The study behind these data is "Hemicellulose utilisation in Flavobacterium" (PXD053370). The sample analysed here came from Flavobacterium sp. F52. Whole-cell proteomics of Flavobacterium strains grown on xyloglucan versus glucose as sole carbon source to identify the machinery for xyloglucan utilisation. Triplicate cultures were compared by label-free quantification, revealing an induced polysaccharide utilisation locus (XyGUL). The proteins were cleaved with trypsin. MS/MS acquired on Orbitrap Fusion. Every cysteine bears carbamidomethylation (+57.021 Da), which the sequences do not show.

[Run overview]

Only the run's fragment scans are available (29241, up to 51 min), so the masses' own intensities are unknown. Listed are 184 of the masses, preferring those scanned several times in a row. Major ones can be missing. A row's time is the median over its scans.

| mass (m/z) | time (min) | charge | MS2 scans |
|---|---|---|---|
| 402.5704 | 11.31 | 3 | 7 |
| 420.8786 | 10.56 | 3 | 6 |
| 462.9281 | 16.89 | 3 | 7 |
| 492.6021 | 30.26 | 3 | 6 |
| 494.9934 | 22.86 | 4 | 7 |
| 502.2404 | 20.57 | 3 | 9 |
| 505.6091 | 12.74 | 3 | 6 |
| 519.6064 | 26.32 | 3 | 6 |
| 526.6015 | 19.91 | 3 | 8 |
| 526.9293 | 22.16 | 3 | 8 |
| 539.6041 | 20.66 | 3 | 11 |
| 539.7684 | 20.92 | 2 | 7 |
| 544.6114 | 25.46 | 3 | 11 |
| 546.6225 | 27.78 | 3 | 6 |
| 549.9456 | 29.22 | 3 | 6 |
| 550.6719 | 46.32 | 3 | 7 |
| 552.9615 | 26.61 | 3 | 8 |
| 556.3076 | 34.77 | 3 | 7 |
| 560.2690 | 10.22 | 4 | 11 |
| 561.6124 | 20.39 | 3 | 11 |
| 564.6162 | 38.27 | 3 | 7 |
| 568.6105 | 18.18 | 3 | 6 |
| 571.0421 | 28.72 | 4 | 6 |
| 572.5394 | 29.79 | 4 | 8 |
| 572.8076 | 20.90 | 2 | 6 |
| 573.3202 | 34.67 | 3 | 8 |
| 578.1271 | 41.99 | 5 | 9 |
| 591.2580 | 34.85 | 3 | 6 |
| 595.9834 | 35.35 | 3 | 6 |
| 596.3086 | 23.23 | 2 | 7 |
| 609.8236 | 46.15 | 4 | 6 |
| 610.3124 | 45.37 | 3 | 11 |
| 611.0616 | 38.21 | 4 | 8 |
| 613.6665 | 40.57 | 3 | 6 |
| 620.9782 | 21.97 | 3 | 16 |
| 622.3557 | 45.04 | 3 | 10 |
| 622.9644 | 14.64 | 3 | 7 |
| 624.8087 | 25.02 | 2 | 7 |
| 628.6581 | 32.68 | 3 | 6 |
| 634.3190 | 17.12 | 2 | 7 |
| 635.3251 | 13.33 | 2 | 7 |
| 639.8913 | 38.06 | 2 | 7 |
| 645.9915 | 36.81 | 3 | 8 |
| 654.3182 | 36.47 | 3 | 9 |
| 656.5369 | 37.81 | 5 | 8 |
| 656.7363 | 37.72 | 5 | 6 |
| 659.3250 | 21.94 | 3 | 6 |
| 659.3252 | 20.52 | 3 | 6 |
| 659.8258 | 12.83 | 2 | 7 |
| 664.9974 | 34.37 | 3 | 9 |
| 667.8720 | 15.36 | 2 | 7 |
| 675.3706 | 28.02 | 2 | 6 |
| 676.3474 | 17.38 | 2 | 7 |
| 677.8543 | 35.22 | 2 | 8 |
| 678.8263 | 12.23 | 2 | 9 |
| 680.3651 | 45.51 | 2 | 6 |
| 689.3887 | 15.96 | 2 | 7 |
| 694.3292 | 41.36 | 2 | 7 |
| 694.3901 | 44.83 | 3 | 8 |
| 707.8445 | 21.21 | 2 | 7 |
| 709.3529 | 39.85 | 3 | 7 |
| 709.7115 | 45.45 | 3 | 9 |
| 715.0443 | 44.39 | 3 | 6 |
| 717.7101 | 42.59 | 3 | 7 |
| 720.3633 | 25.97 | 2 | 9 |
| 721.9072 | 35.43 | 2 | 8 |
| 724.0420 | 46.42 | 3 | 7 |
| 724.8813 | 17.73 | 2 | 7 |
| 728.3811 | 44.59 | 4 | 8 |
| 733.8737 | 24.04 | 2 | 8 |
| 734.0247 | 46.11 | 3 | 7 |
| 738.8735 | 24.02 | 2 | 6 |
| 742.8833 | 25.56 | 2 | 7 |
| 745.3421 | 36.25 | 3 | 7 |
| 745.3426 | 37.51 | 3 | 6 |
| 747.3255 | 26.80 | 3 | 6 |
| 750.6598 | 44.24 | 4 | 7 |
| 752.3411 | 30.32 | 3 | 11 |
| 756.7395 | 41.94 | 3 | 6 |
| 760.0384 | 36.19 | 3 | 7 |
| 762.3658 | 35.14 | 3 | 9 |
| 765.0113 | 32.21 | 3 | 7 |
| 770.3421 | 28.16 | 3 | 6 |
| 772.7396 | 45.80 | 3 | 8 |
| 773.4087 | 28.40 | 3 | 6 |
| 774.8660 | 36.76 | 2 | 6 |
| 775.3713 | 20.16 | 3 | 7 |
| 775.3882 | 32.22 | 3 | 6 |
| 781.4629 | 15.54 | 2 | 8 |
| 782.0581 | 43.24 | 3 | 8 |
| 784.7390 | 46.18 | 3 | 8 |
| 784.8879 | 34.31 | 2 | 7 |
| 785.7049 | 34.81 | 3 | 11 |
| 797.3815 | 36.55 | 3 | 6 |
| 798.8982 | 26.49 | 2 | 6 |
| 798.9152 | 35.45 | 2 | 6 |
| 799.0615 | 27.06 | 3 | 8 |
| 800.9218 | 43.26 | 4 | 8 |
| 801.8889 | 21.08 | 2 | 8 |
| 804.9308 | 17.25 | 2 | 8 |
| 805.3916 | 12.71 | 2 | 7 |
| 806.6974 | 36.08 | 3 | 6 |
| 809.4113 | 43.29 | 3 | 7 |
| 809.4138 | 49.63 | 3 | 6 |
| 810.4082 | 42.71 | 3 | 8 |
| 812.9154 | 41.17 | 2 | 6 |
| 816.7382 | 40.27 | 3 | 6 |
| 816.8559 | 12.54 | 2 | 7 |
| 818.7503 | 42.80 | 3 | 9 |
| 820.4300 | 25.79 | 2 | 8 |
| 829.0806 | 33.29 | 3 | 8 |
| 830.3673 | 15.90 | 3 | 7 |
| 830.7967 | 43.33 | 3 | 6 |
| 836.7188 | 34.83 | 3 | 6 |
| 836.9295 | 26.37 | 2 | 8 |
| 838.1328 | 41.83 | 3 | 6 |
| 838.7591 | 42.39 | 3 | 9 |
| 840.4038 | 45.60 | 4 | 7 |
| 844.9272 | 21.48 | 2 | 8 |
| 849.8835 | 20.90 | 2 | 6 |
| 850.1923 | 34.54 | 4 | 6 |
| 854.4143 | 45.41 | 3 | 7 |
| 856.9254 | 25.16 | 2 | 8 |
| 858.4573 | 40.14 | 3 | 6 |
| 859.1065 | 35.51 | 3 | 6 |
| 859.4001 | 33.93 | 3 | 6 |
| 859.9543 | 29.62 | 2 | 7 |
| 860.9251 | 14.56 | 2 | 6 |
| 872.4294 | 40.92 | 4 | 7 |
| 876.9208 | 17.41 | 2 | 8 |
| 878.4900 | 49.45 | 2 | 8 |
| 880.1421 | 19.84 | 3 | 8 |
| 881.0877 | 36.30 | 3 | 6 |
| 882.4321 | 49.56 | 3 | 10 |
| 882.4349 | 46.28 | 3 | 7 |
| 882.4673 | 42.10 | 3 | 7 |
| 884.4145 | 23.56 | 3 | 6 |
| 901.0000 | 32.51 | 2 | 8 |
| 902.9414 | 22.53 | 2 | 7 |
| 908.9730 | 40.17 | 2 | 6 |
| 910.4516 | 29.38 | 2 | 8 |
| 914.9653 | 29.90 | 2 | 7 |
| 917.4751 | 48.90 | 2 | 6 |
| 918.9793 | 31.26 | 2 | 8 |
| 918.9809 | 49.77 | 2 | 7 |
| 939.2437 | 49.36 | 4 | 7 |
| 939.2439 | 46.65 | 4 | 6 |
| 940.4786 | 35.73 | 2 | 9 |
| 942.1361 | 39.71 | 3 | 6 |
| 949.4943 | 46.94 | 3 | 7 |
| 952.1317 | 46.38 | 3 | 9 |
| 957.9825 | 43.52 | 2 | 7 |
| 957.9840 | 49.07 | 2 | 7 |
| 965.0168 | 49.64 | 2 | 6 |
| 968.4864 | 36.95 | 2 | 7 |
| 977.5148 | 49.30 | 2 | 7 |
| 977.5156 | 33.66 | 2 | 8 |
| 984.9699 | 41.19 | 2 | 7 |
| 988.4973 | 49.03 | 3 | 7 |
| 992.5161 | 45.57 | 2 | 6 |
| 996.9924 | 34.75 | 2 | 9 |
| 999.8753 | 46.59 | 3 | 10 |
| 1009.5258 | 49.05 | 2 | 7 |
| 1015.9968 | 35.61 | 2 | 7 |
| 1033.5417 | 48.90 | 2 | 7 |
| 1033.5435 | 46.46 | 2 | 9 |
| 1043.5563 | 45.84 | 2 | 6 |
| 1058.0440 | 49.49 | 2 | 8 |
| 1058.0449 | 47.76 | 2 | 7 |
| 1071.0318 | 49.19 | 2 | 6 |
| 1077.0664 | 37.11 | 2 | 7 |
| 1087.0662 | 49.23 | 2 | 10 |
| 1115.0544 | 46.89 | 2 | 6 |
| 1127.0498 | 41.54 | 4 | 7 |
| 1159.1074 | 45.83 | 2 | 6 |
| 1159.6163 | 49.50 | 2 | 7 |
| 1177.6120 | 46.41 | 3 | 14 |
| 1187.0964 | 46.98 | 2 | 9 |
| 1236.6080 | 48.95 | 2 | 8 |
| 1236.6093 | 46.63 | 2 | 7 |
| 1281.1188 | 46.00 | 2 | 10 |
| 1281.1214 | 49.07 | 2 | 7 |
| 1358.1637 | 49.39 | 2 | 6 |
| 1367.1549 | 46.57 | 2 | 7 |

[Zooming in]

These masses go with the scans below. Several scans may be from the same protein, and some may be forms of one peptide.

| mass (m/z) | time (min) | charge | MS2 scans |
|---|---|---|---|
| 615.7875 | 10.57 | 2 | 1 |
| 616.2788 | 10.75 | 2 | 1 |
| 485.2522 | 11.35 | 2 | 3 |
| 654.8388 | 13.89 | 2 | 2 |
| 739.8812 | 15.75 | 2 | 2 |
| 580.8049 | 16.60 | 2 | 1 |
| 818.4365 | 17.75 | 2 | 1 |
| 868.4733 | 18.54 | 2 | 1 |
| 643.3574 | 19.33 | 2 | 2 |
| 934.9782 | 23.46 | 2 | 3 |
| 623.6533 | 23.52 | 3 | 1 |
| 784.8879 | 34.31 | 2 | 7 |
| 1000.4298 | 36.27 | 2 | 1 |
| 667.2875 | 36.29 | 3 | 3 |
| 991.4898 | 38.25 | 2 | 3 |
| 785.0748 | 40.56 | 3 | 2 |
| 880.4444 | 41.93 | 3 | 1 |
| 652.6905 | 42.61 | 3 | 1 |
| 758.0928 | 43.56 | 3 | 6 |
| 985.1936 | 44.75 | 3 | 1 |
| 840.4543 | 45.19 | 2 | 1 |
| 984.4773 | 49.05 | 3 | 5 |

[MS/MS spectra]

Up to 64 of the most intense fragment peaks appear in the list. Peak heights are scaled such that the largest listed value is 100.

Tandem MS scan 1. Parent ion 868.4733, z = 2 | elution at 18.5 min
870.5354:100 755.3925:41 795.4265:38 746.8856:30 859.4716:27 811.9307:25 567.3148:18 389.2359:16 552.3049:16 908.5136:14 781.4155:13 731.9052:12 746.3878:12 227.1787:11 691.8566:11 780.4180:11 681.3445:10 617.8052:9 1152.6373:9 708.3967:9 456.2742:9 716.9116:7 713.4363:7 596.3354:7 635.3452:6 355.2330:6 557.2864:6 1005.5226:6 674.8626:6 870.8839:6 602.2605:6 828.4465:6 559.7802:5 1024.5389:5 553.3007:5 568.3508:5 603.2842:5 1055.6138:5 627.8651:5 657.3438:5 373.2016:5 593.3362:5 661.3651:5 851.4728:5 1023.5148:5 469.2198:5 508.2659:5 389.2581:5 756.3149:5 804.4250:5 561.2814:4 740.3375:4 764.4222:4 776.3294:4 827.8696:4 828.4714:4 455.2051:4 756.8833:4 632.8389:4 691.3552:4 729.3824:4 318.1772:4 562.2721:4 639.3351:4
Assignments: 389.24 (y3) | 552.30 (y4) | 681.34 (y5) | 780.42 (y6) | 908.51 (y7) | 691.36 (y11++) | 755.39 (y12++) | 811.93 (y13++) | 227.18 (b2) | 355.23 (b3) | 456.27 (b4) | 828.45 (b7) | 1055.61 (b9) | 795.43 (b13++) | 1005.52 (y8-H2O) | 746.39 (y12-H2O++) | 746.89 (y12-NH3++) | 567.31 (b5-H2O) | 859.47 (parent-H2O++)
Possible identities: {"LIQTEKDKVEYLEK": "almost certain, 99%"}

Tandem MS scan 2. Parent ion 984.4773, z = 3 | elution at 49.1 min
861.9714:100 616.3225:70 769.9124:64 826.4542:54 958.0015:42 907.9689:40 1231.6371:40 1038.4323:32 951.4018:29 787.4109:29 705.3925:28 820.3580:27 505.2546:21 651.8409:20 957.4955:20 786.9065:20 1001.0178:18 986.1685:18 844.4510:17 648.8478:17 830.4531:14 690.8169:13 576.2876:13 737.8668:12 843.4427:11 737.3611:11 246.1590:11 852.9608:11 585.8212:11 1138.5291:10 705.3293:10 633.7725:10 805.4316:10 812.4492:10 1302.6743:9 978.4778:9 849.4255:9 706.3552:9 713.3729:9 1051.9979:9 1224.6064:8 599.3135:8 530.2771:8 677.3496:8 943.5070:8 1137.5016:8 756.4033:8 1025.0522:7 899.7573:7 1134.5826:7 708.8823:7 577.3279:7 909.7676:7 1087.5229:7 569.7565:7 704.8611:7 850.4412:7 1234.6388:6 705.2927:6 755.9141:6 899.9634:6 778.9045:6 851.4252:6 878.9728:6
Assignments: 246.16 (y2) | 505.25 (y4) | 576.29 (y5) | 705.33 (y6) | 820.36 (y7) | 951.40 (y8) | 1038.43 (y9) | 1137.50 (y10) | 633.77 (y11++) | 1052.00 (y18++) | 1087.52 (y19++) | 530.28 (b5) | 677.35 (b6) | 849.43 (b8) | 737.36 (b13++) | 786.91 (b14++) | 843.44 (b15++) | 907.97 (b16++) | 957.50 (b17++) | 1001.02 (b18++) | 978.48 (parent-H2O+++) | 737.87 (b13++ isotope) | 787.41 (b14++ isotope) | 958.00 (b17++ isotope)
Possible identities: {"LSESLFTAPHYNLVIEVSMDEAMQAR": "almost certain, 99%"}
Source protein: a variant or close relative of Dihydrolipoamide acetyltransferase component of pyruvate dehydrogenase complex (NU08_1149, A0A444W3L8, Flavobacterium anhuiense)

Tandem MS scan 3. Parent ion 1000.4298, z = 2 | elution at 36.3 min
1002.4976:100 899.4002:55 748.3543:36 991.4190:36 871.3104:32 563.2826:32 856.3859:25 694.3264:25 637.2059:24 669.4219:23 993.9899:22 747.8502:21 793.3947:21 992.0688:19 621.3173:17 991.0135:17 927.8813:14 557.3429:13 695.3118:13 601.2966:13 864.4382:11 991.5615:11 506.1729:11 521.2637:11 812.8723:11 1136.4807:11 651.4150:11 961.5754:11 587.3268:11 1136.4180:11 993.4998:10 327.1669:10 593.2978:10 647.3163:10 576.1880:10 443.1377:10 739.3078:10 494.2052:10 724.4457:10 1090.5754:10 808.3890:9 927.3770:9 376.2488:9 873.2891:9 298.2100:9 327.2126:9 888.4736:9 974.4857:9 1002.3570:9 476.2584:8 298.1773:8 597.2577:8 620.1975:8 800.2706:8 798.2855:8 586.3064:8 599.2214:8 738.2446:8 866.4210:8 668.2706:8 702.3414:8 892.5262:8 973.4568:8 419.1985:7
Assignments: 563.28 (y5) | 694.33 (y6) | 793.39 (y7) | 864.44 (y8) | 747.85 (y13++) | 899.40 (y16++) | 506.17 (b5) | 637.21 (b6) | 800.27 (b7) | 871.31 (b8) | 1136.42 (b10) | 927.38 (b17++) | 991.42 (parent-H2O++) | 494.21 (MYAQ internal) | 748.35 (y13++ isotope) | 927.88 (b17++ isotope)
Possible identities: {"SDSSEMYAQHAVMGMLDK": "almost certain, 99%"}

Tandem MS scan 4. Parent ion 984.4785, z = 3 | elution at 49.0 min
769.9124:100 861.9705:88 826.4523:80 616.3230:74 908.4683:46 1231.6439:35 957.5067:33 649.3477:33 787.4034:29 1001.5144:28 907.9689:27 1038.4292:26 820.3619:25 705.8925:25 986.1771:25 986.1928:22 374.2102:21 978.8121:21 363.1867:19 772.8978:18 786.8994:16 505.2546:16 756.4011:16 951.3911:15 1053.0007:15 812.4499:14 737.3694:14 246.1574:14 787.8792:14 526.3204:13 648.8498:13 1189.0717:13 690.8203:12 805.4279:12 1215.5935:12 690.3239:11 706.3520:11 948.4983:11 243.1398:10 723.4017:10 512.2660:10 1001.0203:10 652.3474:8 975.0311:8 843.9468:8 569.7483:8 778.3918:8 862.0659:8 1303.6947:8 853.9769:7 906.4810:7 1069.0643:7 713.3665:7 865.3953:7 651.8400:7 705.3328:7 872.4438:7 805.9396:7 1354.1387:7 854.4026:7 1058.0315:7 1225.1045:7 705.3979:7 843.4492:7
Same precursor as scan 2 and at about the same time. Shared peaks include that scan's b17++, b18++, y2, y4, y6, y7, y8 and y9.
Assignments: 246.16 (y2) | 374.21 (y3) | 505.25 (y4) | 705.33 (y6) | 820.36 (y7) | 951.39 (y8) | 1038.43 (y9) | 690.32 (y12++) | 778.39 (b7) | 737.37 (b13++) | 786.90 (b14++) | 843.45 (b15++) | 907.97 (b16++) | 957.51 (b17++) | 1001.02 (b18++) | 787.40 (y14-H2O++) | 787.88 (y14-NH3++) | 512.27 (b5-H2O) | 948.50 (b17-H2O++) | 1058.03 (b19-NH3++) | 1215.59 (b22-NH3++) | 978.81 (parent-NH3+++) | 690.82 (y12++ isotope) | 843.95 (b15++ isotope) | 908.47 (b16++ isotope)
Possible identities: {"LSESLFTAPHYNLVIEVSMDEAMQAR": "highly likely, 90%"}
Source protein: a variant or close relative of Dihydrolipoamide acetyltransferase component of pyruvate dehydrogenase complex (NU08_1149, A0A444W3L8, Flavobacterium anhuiense)

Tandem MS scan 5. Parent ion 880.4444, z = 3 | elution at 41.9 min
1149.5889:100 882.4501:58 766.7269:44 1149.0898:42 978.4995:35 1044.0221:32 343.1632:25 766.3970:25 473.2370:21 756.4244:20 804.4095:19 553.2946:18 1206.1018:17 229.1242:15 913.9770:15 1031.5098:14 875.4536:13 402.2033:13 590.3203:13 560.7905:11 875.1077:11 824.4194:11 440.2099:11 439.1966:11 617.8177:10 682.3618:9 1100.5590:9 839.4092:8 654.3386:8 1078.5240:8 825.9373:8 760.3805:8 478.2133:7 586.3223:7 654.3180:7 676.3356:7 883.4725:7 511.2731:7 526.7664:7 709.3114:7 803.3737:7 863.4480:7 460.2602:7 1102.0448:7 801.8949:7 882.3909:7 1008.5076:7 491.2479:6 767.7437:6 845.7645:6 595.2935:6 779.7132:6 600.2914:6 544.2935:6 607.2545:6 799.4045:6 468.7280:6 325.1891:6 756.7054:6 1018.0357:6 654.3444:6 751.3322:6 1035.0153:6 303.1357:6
Assignments: 478.21 (y4) | 607.25 (y5) | 1078.52 (y10) | 863.45 (y17++) | 913.98 (y18++) | 978.50 (y19++) | 1044.02 (y20++) | 1100.56 (y21++) | 1149.09 (y22++) | 766.40 (y22+++) | 1206.10 (y23++) | 804.41 (y23+++) | 343.16 (b3) | 440.21 (b4) | 553.29 (b5) | 803.37 (y7-H2O) | 825.94 (y16-H2O++) | 1035.02 (y20-H2O++) | 1008.51 (b20-NH3++) | 325.19 (INP internal) | 766.73 (y22+++ isotope) | 1149.59 (y22++ isotope)
Possible identities: {"DINPLMETGIHGIAVSGIITESDEK": "highly likely, 90%"}

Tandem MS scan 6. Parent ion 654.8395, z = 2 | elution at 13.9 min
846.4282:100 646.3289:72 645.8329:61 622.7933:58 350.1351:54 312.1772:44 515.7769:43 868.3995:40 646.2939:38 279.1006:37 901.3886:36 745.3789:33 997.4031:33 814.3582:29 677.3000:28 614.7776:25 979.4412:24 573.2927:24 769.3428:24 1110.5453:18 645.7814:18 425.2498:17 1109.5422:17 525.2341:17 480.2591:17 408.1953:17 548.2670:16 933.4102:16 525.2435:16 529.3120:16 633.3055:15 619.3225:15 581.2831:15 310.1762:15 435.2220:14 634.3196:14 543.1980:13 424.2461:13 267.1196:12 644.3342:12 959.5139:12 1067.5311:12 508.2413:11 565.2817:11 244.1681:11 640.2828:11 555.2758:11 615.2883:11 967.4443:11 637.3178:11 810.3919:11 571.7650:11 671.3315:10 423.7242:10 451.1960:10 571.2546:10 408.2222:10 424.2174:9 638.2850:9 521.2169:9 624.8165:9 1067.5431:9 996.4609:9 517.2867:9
Assignments: 310.18 (y2) | 640.28 (y5) | 769.34 (y6) | 868.40 (y7) | 996.46 (y8) | 1109.54 (y9) | 555.28 (y9++) | 619.32 (y10++) | 508.24 (y4-H2O) | 979.44 (y8-NH3) | 645.83 (parent-H2O++) | 646.33 (parent-NH3++) | 1110.55 (y9 isotope)
Possible identities: {"AKLQVENSEYK": "almost certain, 99%"}
Looks chimeric with: M(ox)FLSHSYDHR [z=2] - 312.18 (y2) | 408.20 (b3) | 677.30 (y5) | 814.36 (y6) | 901.39 (y7) | 997.40 (b8)

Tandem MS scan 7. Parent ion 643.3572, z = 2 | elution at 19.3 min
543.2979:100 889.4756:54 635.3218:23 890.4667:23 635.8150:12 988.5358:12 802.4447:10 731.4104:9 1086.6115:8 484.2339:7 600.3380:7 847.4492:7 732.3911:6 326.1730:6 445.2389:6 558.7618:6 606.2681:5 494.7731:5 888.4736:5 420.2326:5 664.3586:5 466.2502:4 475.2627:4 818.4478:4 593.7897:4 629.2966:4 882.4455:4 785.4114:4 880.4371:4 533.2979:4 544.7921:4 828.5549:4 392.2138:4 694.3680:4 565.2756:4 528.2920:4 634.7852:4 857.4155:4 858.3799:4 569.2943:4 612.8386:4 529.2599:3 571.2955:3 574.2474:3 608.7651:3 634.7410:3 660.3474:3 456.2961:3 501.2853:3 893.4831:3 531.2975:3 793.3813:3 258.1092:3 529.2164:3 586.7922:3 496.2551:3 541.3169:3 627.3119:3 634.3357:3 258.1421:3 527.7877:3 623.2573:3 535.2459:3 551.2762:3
Assignments: 731.41 (y6) | 802.44 (y7) | 889.48 (y8) | 445.24 (y8++) | 988.54 (y9) | 494.77 (y9++) | 543.30 (y10++) | 456.30 (y4-NH3) | 785.41 (y7-NH3) | 258.14 (VSA internal)
Possible identities: {"SLPVSAEEGLKR": "highly likely, 90%"}

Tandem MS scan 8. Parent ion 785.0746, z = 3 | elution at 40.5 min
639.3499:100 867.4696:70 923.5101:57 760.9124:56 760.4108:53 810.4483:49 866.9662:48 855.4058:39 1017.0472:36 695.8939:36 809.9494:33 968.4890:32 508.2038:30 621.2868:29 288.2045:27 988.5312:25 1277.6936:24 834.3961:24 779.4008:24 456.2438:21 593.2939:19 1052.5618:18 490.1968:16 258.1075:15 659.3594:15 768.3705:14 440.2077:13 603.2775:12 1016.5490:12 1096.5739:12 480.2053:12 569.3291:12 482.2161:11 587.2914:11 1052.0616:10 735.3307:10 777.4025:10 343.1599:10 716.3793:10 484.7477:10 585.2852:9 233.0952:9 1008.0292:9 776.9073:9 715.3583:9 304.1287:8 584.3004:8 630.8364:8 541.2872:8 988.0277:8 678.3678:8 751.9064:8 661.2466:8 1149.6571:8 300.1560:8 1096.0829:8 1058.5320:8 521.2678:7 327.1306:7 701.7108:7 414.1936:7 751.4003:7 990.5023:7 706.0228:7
Assignments: 288.20 (y2) | 768.37 (y6) | 855.41 (y7) | 968.49 (y8) | 484.75 (y8++) | 541.29 (y9++) | 1277.69 (y11) | 639.35 (y11++) | 695.89 (y12++) | 760.41 (y13++) | 809.95 (y14++) | 866.97 (y15++) | 923.51 (y16++) | 988.03 (y17++) | 1016.55 (y18++) | 1052.06 (y19++) | 701.71 (y19+++) | 508.20 (b5) | 621.29 (b6) | 735.33 (b7) | 834.40 (b8) | 630.84 (y11-NH3++) | 751.40 (y13-H2O++) | 751.91 (y13-NH3++) | 1008.03 (y18-NH3++) | 233.10 (b2-H2O) | 304.13 (b3-H2O) | 490.20 (b5-H2O) | 603.28 (b6-H2O) | 480.21 (a5) | 593.29 (a6) | 779.40 (parent-NH3+++) | 258.11 (AGE internal) | 300.16 (GEL internal) | 343.16 (NVE internal) | 456.24 (ELNV internal) | 760.91 (y13++ isotope) | 810.45 (y14++ isotope) | 867.47 (y15++ isotope) | 1052.56 (y19++ isotope)
Possible identities: {"YSAGELNVEIPVIISNHNDLR": "almost certain, 99%"}

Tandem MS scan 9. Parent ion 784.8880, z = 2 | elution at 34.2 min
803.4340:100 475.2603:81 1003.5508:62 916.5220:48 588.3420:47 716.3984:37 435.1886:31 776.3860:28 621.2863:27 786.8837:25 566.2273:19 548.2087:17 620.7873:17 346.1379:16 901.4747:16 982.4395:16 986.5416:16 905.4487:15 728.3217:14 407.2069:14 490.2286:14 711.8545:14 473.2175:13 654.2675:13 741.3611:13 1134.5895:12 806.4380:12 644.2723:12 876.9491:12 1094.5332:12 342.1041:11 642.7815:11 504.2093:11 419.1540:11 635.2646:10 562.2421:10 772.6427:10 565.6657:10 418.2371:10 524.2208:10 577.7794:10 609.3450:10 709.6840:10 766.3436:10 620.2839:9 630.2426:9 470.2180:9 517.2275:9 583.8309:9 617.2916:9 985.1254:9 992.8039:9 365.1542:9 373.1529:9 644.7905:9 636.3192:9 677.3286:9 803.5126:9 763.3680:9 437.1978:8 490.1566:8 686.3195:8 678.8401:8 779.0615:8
Assignments: 418.24 (y4) | 475.26 (y5) | 588.34 (y6) | 716.40 (y7) | 803.43 (y8) | 916.52 (y9) | 1003.55 (y10) | 1134.59 (y11) | 435.19 (b4) | 566.23 (b5) | 766.34 (b7) | 1094.53 (b10) | 986.54 (y10-NH3) | 346.14 (b3-H2O) | 548.21 (b5-H2O) | 776.39 (parent-NH3++)
Possible identities: {"FTDAMSLSQIGGSVR": "almost certain, 99%"}
Source protein: Dihydrolipoamide acetyltransferase component of pyruvate dehydrogenase complex (NU08_1149, A0A444W3L8, Flavobacterium anhuiense)

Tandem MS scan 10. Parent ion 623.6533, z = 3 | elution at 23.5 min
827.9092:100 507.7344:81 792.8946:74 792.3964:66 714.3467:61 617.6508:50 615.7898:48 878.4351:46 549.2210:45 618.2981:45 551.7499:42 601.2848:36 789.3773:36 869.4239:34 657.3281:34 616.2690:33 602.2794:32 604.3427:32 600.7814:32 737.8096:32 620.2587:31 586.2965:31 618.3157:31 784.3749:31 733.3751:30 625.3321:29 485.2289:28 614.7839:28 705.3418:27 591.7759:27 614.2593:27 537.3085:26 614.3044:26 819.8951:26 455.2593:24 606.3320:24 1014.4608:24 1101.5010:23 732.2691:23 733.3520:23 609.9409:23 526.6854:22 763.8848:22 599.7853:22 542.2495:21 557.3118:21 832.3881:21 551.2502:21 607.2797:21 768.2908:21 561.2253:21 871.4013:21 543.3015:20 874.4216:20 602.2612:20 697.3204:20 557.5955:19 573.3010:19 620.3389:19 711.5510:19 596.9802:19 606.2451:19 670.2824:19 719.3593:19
Assignments: 1014.46 (y9) | 507.73 (y9++) | 1101.50 (y10) | 551.25 (y10++) | 600.78 (y11++) | 657.33 (y12++) | 714.35 (y13++) | 763.88 (y14++) | 792.40 (y15++) | 827.91 (y16++) | 878.44 (y17++) | 542.25 (y10-H2O++) | 591.78 (y11-H2O++) | 705.34 (y13-H2O++) | 869.42 (y17-H2O++) | 617.65 (parent-H2O+++) | 601.28 (y11++ isotope) | 792.89 (y15++ isotope)
Possible identities: {"LTAGVNIVSPEHGQTSMK": "almost certain, 99%"}

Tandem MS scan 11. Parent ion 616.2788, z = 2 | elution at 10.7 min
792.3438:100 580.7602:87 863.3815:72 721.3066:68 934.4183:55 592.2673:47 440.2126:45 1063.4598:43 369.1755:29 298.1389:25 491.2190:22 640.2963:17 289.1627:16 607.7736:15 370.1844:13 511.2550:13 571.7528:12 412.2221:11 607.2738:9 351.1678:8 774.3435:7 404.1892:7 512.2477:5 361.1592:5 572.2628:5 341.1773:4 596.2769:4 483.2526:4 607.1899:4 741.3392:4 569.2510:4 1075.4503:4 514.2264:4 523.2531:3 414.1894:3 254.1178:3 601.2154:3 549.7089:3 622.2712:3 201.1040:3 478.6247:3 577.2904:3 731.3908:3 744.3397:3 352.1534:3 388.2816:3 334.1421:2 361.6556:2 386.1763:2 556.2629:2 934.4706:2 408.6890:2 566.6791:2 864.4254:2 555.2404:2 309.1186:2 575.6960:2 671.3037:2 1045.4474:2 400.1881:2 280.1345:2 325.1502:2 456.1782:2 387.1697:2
Assignments: 289.16 (y3) | 404.19 (y4) | 491.22 (y5) | 592.27 (y6) | 721.31 (y7) | 361.16 (y7++) | 792.34 (y8) | 863.38 (y9) | 934.42 (y10) | 1063.46 (y11) | 580.76 (y12++) | 298.14 (b3) | 369.18 (b4) | 440.21 (b5) | 511.26 (b6) | 640.30 (b7) | 741.34 (b8) | 386.18 (y4-H2O) | 352.15 (y7-H2O++) | 774.34 (y8-H2O) | 1045.45 (y11-H2O) | 571.75 (y12-H2O++) | 351.17 (b4-H2O) | 483.25 (a6) | 607.27 (parent-H2O++) | 569.25 (PEAAAE internal)
Possible identities: {"APEAAAETSN(deam)GGR": "almost certain, 99%"}
Source protein: Dihydrolipoamide acetyltransferase component of pyruvate dehydrogenase complex (NU08_1149, A0A444W3L8, Flavobacterium anhuiense)

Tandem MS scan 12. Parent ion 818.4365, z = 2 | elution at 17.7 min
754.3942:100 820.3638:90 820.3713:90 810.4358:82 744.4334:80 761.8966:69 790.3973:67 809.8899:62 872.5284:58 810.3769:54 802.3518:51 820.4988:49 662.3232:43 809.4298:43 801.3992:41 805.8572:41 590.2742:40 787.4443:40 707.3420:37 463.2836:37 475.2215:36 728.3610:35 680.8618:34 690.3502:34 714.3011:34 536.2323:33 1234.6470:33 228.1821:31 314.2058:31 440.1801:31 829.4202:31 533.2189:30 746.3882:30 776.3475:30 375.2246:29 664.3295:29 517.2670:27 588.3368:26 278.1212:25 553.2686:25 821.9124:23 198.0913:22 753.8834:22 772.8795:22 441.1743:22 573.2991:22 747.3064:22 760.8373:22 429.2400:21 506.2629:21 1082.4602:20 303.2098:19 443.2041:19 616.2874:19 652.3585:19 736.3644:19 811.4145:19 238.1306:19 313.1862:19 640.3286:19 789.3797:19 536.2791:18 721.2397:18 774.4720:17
Assignments: 303.21 (y2) | 744.43 (y6) | 872.53 (y7) | 761.90 (y13++) | 536.23 (b5) | 809.43 (parent-H2O++)
Possible identities: {"IYGSDIDKVNEVRK": "highly likely, 90%"}

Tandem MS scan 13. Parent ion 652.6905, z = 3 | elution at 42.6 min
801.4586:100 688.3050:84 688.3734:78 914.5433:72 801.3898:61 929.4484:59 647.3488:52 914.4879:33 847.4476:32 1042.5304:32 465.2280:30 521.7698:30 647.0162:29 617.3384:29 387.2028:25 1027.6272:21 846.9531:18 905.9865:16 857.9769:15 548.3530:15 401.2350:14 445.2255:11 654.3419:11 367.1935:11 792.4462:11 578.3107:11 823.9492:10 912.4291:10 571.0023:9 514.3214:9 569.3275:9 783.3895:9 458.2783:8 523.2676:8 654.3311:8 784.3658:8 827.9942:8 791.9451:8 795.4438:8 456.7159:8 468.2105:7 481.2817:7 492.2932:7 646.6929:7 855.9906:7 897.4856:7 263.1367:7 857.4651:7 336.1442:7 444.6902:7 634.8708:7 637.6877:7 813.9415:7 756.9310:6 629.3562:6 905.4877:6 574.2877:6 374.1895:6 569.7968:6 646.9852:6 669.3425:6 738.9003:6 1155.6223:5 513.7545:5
Assignments: 367.19 (y3) | 617.34 (y5) | 688.37 (y6) | 801.46 (y7) | 401.24 (y7++) | 914.54 (y8) | 1027.63 (y9) | 514.32 (y9++) | 791.95 (y14++) | 857.47 (y15++) | 914.49 (y16++) | 374.19 (b3) | 445.23 (b4) | 688.31 (b6) | 801.39 (b7) | 929.45 (b8) | 465.23 (b8++) | 1042.53 (b9) | 521.77 (b9++) | 1155.62 (b10) | 578.31 (b10++) | 738.90 (b13++) | 795.44 (b14++) | 823.95 (b15++) | 905.49 (b16++) | 905.99 (y16-NH3++) | 336.14 (b6-NH3++) | 784.37 (b7-NH3) | 912.43 (b8-NH3) | 456.72 (b8-NH3++) | 569.80 (b10-NH3++) | 646.69 (parent-H2O+++) | 647.02 (parent-NH3+++) | 647.35 (parent-NH3+++ isotope) | 792.45 (y14++ isotope)
Possible identities: {"KNMAQDIQLLIAHLGYK": "highly likely, 90%"}

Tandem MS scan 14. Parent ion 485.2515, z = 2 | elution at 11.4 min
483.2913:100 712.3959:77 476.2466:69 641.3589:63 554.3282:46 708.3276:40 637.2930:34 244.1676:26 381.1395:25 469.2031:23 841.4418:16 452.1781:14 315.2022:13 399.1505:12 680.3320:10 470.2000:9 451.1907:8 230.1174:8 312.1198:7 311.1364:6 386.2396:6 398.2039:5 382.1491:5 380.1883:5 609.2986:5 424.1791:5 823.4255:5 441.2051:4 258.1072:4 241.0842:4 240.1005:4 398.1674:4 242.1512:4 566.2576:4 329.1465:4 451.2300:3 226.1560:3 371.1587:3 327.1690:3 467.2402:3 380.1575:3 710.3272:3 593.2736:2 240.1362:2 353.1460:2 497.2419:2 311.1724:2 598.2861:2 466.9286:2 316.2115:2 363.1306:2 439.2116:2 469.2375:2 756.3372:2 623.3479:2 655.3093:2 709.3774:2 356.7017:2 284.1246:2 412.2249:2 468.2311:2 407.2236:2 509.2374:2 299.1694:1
Assignments: 244.17 (y2) | 315.20 (y3) | 386.24 (y4) | 483.29 (y5) | 242.15 (y5++) | 554.33 (y6) | 641.36 (y7) | 712.40 (y8) | 356.70 (y8++) | 841.44 (y9) | 258.11 (b2) | 329.15 (b3) | 655.31 (b7) | 226.16 (y2-H2O) | 623.35 (y7-H2O) | 823.43 (y9-H2O) | 412.22 (y9-H2O++) | 240.10 (b2-H2O) | 241.08 (b2-NH3) | 311.14 (b3-H2O) | 312.12 (b3-NH3) | 398.17 (b4-H2O) | 399.15 (b4-NH3) | 469.20 (b5-H2O) | 566.26 (b6-H2O) | 637.29 (b7-H2O) | 708.33 (b8-H2O) | 230.12 (a2) | 476.25 (parent-H2O++) | 240.14 (APA internal) | 311.17 (APAA internal)
Possible identities: {"QEASAPAAPK": "almost certain, 99%"}
Source protein: Dihydrolipoamide acetyltransferase component of pyruvate dehydrogenase complex (NU08_1149, A0A444W3L8, Flavobacterium anhuiense)

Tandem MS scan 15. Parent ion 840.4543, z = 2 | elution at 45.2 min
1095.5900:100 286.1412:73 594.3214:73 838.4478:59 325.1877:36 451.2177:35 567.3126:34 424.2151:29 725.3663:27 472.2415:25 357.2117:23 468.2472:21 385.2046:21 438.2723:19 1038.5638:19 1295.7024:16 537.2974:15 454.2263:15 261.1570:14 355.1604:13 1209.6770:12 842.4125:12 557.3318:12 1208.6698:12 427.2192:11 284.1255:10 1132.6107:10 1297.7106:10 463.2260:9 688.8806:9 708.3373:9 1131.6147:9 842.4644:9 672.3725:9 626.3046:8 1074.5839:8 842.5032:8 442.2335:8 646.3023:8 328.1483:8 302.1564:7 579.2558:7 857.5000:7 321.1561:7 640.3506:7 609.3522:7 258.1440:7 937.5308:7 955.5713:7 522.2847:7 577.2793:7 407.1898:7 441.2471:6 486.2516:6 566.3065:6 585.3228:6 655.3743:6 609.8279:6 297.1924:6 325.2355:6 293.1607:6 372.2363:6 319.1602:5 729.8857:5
Assignments: 261.16 (y2) | 424.22 (y3) | 537.30 (y4) | 594.32 (y5) | 725.37 (y6) | 838.45 (y7) | 937.53 (y8) | 1038.56 (y9) | 1095.59 (y10) | 1208.67 (y11) | 1295.70 (y12) | 286.14 (b3) | 385.20 (b4) | 472.24 (b5) | 585.32 (b6) | 842.46 (b9) | 407.19 (y3-NH3) | 708.34 (y6-NH3) | 688.88 (y13-H2O++) | 454.23 (b5-H2O) | 567.31 (b6-H2O) | 258.14 (a3) | 357.21 (a4) | 557.33 (a6) | 1209.68 (y11 isotope)
Possible identities: {"GIDVSIGTVLMGLYNK": "almost certain, 99%"}

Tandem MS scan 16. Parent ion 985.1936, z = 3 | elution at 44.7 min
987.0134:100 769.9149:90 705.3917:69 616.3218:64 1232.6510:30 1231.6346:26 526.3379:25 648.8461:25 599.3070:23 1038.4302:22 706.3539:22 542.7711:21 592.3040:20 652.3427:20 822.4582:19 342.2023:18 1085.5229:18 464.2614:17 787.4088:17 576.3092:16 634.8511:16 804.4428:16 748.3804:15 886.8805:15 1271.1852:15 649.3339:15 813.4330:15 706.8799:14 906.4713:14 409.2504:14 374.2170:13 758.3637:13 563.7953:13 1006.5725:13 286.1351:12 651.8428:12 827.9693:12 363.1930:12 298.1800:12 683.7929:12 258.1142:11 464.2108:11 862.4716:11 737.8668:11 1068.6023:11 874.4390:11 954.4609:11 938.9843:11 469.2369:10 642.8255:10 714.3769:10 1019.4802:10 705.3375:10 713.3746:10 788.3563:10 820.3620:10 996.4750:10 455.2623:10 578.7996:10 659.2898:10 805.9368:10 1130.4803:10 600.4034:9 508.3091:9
Assignments: 363.19 (y3) | 706.35 (y6) | 906.47 (y8) | 1231.63 (y11) | 616.32 (y11++) | 651.84 (y12++) | 1271.19 (y23++) | 342.20 (b3) | 542.77 (b10++) | 599.31 (b11++) | 648.85 (b12++) | 705.39 (b13++) | 769.91 (b14++) | 642.83 (y12-H2O++) | 508.31 (b5-H2O) | 464.26 (HNIV internal)
Possible identities: {"LDLALGYSHNIVLEIAPEVSLETISEK": "highly likely, 90%"}
Source protein: Large ribosomal subunit protein uL6 (rplF, A0A444VWE7, Flavobacterium anhuiense)

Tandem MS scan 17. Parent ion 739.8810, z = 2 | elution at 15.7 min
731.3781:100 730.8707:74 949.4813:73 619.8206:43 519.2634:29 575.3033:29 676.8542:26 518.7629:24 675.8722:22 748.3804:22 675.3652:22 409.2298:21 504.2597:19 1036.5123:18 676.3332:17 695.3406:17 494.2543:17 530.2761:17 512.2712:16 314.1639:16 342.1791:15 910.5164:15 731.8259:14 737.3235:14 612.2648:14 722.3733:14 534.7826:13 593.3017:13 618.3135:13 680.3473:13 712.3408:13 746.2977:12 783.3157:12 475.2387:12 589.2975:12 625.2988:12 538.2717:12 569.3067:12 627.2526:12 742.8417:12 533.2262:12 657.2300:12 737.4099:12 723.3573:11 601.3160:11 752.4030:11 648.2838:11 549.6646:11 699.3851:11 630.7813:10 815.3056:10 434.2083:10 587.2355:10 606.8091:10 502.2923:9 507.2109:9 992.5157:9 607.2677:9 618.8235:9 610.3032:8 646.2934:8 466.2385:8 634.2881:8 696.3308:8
Assignments: 409.23 (y3) | 538.27 (y4) | 737.41 (y6) | 949.48 (y8) | 475.24 (y8++) | 1036.51 (y9) | 518.76 (y9++) | 575.30 (y10++) | 618.82 (y11++) | 675.37 (y12++) | 530.28 (b5) | 466.24 (y8-H2O++) | 610.30 (y11-NH3++) | 512.27 (b5-H2O) | 730.87 (parent-H2O++) | 731.38 (parent-NH3++) | 519.26 (y9++ isotope) | 675.87 (y12++ isotope)
Possible identities: {"EISLSPDKAEHPR": "almost certain, 99%"}

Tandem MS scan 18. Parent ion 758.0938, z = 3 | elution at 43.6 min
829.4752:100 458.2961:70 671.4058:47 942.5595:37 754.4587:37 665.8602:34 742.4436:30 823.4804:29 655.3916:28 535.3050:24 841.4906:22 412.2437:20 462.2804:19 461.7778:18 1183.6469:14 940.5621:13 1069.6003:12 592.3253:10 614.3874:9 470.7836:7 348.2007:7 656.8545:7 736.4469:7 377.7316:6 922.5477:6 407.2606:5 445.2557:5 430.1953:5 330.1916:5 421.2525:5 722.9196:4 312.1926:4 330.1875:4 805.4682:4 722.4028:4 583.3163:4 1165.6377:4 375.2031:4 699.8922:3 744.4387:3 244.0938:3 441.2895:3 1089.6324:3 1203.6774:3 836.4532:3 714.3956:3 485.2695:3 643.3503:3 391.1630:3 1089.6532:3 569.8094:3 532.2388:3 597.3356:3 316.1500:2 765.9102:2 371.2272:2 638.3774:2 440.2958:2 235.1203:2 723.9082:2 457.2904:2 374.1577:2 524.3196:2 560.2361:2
Assignments: 458.30 (y4) | 614.39 (y6) | 671.41 (y7) | 742.44 (y8) | 829.48 (y9) | 942.56 (y10) | 1089.63 (y11) | 1203.68 (y12) | 235.12 (b2) | 348.20 (b3) | 445.26 (b4) | 655.39 (b6) | 754.46 (b7) | 377.73 (b7++) | 841.49 (b8) | 421.25 (b8++) | 940.56 (b9) | 470.78 (b9++) | 1069.60 (b10) | 535.31 (b10++) | 1183.65 (b11) | 592.33 (b11++) | 665.86 (b12++) | 722.40 (b13++) | 765.91 (b14++) | 330.19 (b3-H2O) | 736.45 (b7-H2O) | 823.48 (b8-H2O) | 412.24 (b8-H2O++) | 922.55 (b9-H2O) | 461.78 (b9-H2O++) | 1165.64 (b11-H2O) | 583.32 (b11-H2O++) | 656.85 (b12-H2O++) | 244.09 (EN internal) | 312.19 (PTL internal) | 316.15 (SVE internal) | 375.20 (NFI internal) | 391.16 (ENF internal) | 430.20 (SVEN internal) | 462.28 (b9-H2O++ isotope)
Possible identities: {"HPLPPLVSVENFISAGGVPTLK": "almost certain, 99%"}

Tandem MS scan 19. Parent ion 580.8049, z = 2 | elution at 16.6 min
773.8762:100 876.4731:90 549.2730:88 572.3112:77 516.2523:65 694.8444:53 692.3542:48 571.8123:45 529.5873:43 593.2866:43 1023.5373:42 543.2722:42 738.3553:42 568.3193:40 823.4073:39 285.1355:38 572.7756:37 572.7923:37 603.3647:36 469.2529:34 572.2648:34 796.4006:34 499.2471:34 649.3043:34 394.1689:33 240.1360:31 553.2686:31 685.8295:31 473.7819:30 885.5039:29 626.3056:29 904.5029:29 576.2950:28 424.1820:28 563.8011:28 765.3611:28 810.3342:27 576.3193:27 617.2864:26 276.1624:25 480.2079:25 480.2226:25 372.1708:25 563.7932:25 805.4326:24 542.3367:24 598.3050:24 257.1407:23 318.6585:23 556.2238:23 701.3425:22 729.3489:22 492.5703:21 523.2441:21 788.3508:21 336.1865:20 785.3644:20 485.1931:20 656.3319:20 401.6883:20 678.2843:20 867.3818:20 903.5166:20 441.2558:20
Assignments: 593.29 (y7) | 692.35 (y8) | 805.43 (y9) | 876.47 (y10) | 1023.54 (y11) | 285.14 (b2) | 469.25 (b4) | 568.32 (b5) | 257.14 (a2) | 441.26 (a4)
Possible identities: {"HFAIVGSTGSGK": "highly likely, 90%"}

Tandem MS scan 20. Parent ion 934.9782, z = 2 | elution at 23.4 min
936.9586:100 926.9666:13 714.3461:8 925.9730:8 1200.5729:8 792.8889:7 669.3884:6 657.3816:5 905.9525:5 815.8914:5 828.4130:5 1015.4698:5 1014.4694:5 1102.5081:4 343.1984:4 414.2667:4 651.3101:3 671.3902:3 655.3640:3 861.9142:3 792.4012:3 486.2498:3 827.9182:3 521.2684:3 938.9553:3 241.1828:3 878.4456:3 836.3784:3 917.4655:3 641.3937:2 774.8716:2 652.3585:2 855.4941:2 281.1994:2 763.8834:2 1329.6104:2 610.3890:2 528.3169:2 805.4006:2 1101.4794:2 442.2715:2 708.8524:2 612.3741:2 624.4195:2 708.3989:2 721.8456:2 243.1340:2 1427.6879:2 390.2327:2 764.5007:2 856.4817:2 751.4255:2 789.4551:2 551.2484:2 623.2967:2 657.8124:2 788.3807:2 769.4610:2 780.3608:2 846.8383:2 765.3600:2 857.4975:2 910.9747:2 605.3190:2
Same neutral mass as scan 10, in a different charge state and at about the same time. Shared peaks include scan 10's y9, y10, y10++, y13++, y14++, y15++, y16++ and y17++.
Assignments: 651.31 (y6) | 788.38 (y7) | 1014.47 (y9) | 1101.48 (y10) | 551.25 (y10++) | 1200.57 (y11) | 1427.69 (y13) | 714.35 (y13++) | 763.88 (y14++) | 792.40 (y15++) | 827.92 (y16++) | 878.45 (y17++) | 343.20 (b4) | 442.27 (b5) | 669.39 (b7) | 855.49 (b9) | 861.91 (b17++) | 652.36 (b7-NH3) | 751.43 (b8-NH3) | 641.39 (a7) | 925.97 (parent-H2O++) | 828.41 (y16++ isotope) | 1015.47 (y9 isotope)
Possible identities: {"LTAGVNIVSPEHGQTSMK": "almost certain, 99%"}

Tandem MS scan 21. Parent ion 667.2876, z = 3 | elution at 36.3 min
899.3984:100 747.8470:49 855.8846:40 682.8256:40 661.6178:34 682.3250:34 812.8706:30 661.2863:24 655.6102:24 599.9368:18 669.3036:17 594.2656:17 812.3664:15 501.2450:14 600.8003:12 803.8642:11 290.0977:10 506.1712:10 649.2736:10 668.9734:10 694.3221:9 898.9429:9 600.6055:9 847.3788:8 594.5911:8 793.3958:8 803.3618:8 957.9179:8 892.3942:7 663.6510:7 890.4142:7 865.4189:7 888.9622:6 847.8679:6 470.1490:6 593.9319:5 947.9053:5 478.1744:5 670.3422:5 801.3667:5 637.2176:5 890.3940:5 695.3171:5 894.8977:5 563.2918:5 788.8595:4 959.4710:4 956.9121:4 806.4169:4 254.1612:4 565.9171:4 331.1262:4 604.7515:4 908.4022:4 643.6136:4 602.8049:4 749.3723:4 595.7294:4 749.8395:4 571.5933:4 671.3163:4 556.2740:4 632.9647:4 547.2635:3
The same neutral mass as scan 3, at another charge and at about the same time. Shared peaks include scan 3's b5, b6, y5, y6, y7, y13++ and y16++.
Assignments: 563.29 (y5) | 694.32 (y6) | 793.40 (y7) | 501.25 (y9++) | 600.80 (y11++) | 682.33 (y12++) | 747.85 (y13++) | 812.37 (y14++) | 855.88 (y15++) | 899.40 (y16++) | 599.94 (y16+++) | 956.91 (y17++) | 290.10 (b3) | 506.17 (b5) | 637.22 (b6) | 556.27 (y10-H2O++) | 803.36 (y14-H2O++) | 803.86 (y14-NH3++) | 847.38 (y15-NH3++) | 890.39 (y16-H2O++) | 947.91 (y17-H2O++) | 595.73 (b11-NH3++) | 478.17 (a5) | 661.29 (parent-H2O+++) | 661.62 (parent-NH3+++) | 682.83 (y12++ isotope)
Possible identities: {"SDSSEMYAQHAVMGMLDK": "almost certain, 99%"}

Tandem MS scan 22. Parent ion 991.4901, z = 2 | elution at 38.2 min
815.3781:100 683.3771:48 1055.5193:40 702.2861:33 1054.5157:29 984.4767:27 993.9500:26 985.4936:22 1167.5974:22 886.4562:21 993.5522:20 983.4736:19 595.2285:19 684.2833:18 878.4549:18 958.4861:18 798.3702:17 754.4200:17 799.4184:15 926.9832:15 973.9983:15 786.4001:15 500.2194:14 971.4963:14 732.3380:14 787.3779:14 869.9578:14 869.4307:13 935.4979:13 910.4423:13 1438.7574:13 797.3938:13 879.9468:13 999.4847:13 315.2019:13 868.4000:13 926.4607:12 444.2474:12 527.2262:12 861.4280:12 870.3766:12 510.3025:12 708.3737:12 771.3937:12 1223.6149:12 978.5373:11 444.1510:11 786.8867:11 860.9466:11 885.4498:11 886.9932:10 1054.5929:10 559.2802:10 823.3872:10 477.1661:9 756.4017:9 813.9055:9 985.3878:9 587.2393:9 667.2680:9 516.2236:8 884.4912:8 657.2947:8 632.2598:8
Assignments: 315.20 (y3) | 444.25 (y4) | 683.38 (y7) | 754.42 (y8) | 869.43 (y9) | 926.46 (y10) | 983.47 (y11) | 1054.52 (y12) | 1167.60 (y13) | 1438.76 (y16) | 926.98 (y20++) | 702.29 (b7) | 815.38 (b8) | 999.48 (b10) | 684.28 (b7-H2O) | 910.44 (b9-H2O) | 787.38 (a8)
Possible identities: {"EGEDISALLAGGDAPAAEAPK": "almost certain, 99%"}
Source protein: Dihydrolipoamide acetyltransferase component of pyruvate dehydrogenase complex (NU08_1149, A0A444W3L8, Flavobacterium anhuiense)

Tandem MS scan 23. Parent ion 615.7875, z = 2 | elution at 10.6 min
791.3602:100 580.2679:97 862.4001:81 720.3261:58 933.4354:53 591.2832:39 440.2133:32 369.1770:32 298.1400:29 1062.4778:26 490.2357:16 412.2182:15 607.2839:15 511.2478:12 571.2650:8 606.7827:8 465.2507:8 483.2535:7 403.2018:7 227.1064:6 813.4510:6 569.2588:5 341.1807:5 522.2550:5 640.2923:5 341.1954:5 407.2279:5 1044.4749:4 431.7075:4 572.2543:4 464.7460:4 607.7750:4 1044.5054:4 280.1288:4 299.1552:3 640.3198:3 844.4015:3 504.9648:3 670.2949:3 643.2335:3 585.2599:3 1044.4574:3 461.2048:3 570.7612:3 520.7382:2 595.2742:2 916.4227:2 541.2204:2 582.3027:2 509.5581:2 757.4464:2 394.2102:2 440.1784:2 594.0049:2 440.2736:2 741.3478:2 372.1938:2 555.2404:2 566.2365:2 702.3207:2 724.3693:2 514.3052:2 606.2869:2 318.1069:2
Compared with scan 11, this peptide measures about 0.98 Da lighter. Recurring here: scan 11's b3, b4, b5, b6, b7 and b8. Moved by the same mass: scan 11's y4 to 403.20, y5 to 490.24, y6 to 591.28, y7 to 720.33, y8 to 791.36.
Assignments: 403.20 (y4) | 490.24 (y5) | 591.28 (y6) | 720.33 (y7) | 791.36 (y8) | 862.40 (y9) | 431.71 (y9++) | 933.44 (y10) | 1062.48 (y11) | 580.27 (y12++) | 298.14 (b3) | 369.18 (b4) | 440.21 (b5) | 511.25 (b6) | 640.29 (b7) | 741.35 (b8) | 702.32 (y7-H2O) | 1044.47 (y11-H2O) | 571.27 (y12-H2O++) | 280.13 (b3-H2O) | 341.18 (a4) | 412.22 (a5) | 483.25 (a6) | 606.78 (parent-H2O++) | 569.26 (PEAAAE internal)
Possible identities: {"APEAAAETSNGGR": "almost certain, 99%"}
Source protein: Dihydrolipoamide acetyltransferase component of pyruvate dehydrogenase complex (NU08_1149, A0A444W3L8, Flavobacterium anhuiense)

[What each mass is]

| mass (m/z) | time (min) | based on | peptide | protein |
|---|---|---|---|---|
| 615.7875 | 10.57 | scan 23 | APEAAAETSNGGR | Dihydrolipoamide acetyltransferase component of pyruvate dehydrogenase complex (A0A444W3L8) |
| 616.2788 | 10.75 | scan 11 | APEAAAETSN(deam)GGR | Dihydrolipoamide acetyltransferase component of pyruvate dehydrogenase complex (A0A444W3L8) |
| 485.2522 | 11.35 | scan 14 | QEASAPAAPK | Dihydrolipoamide acetyltransferase component of pyruvate dehydrogenase complex (A0A444W3L8) |
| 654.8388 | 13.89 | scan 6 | AKLQVENSEYK | - |
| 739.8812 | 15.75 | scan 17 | EISLSPDKAEHPR | - |
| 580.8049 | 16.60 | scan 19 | HFAIVGSTGSGK | - |
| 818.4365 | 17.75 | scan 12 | IYGSDIDKVNEVRK | - |
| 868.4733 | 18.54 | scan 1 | LIQTEKDKVEYLEK | - |
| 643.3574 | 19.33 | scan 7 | SLPVSAEEGLKR | - |
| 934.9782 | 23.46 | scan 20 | LTAGVNIVSPEHGQTSMK | - |
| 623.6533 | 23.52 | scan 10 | LTAGVNIVSPEHGQTSMK | - |
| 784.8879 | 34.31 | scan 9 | FTDAMSLSQIGGSVR | Dihydrolipoamide acetyltransferase component of pyruvate dehydrogenase complex (A0A444W3L8) |
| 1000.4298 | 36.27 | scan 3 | SDSSEMYAQHAVMGMLDK | - |
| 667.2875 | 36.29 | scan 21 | SDSSEMYAQHAVMGMLDK | - |
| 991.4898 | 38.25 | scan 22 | EGEDISALLAGGDAPAAEAPK | Dihydrolipoamide acetyltransferase component of pyruvate dehydrogenase complex (A0A444W3L8) |
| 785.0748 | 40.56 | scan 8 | YSAGELNVEIPVIISNHNDLR | - |
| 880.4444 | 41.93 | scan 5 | DINPLMETGIHGIAVSGIITESDEK | - |
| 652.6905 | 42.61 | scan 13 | KNMAQDIQLLIAHLGYK | - |
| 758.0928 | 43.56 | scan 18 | HPLPPLVSVENFISAGGVPTLK | - |
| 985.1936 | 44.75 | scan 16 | LDLALGYSHNIVLEIAPEVSLETISEK | rplF |
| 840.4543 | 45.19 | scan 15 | GIDVSIGTVLMGLYNK | - |
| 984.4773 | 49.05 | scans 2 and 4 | LSESLFTAPHYNLVIEVSMDEAMQAR | a variant or close relative of Dihydrolipoamide acetyltransferase component of pyruvate dehydrogenase complex (A0A444W3L8) |

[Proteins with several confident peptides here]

- Scans 2, 4, 9, 11, 14, 22 and 23: 5 peptides of Dihydrolipoamide acetyltransferase component of pyruvate dehydrogenase complex (NU08_1149, A0A444W3L8, Flavobacterium anhuiense) or of its close relatives.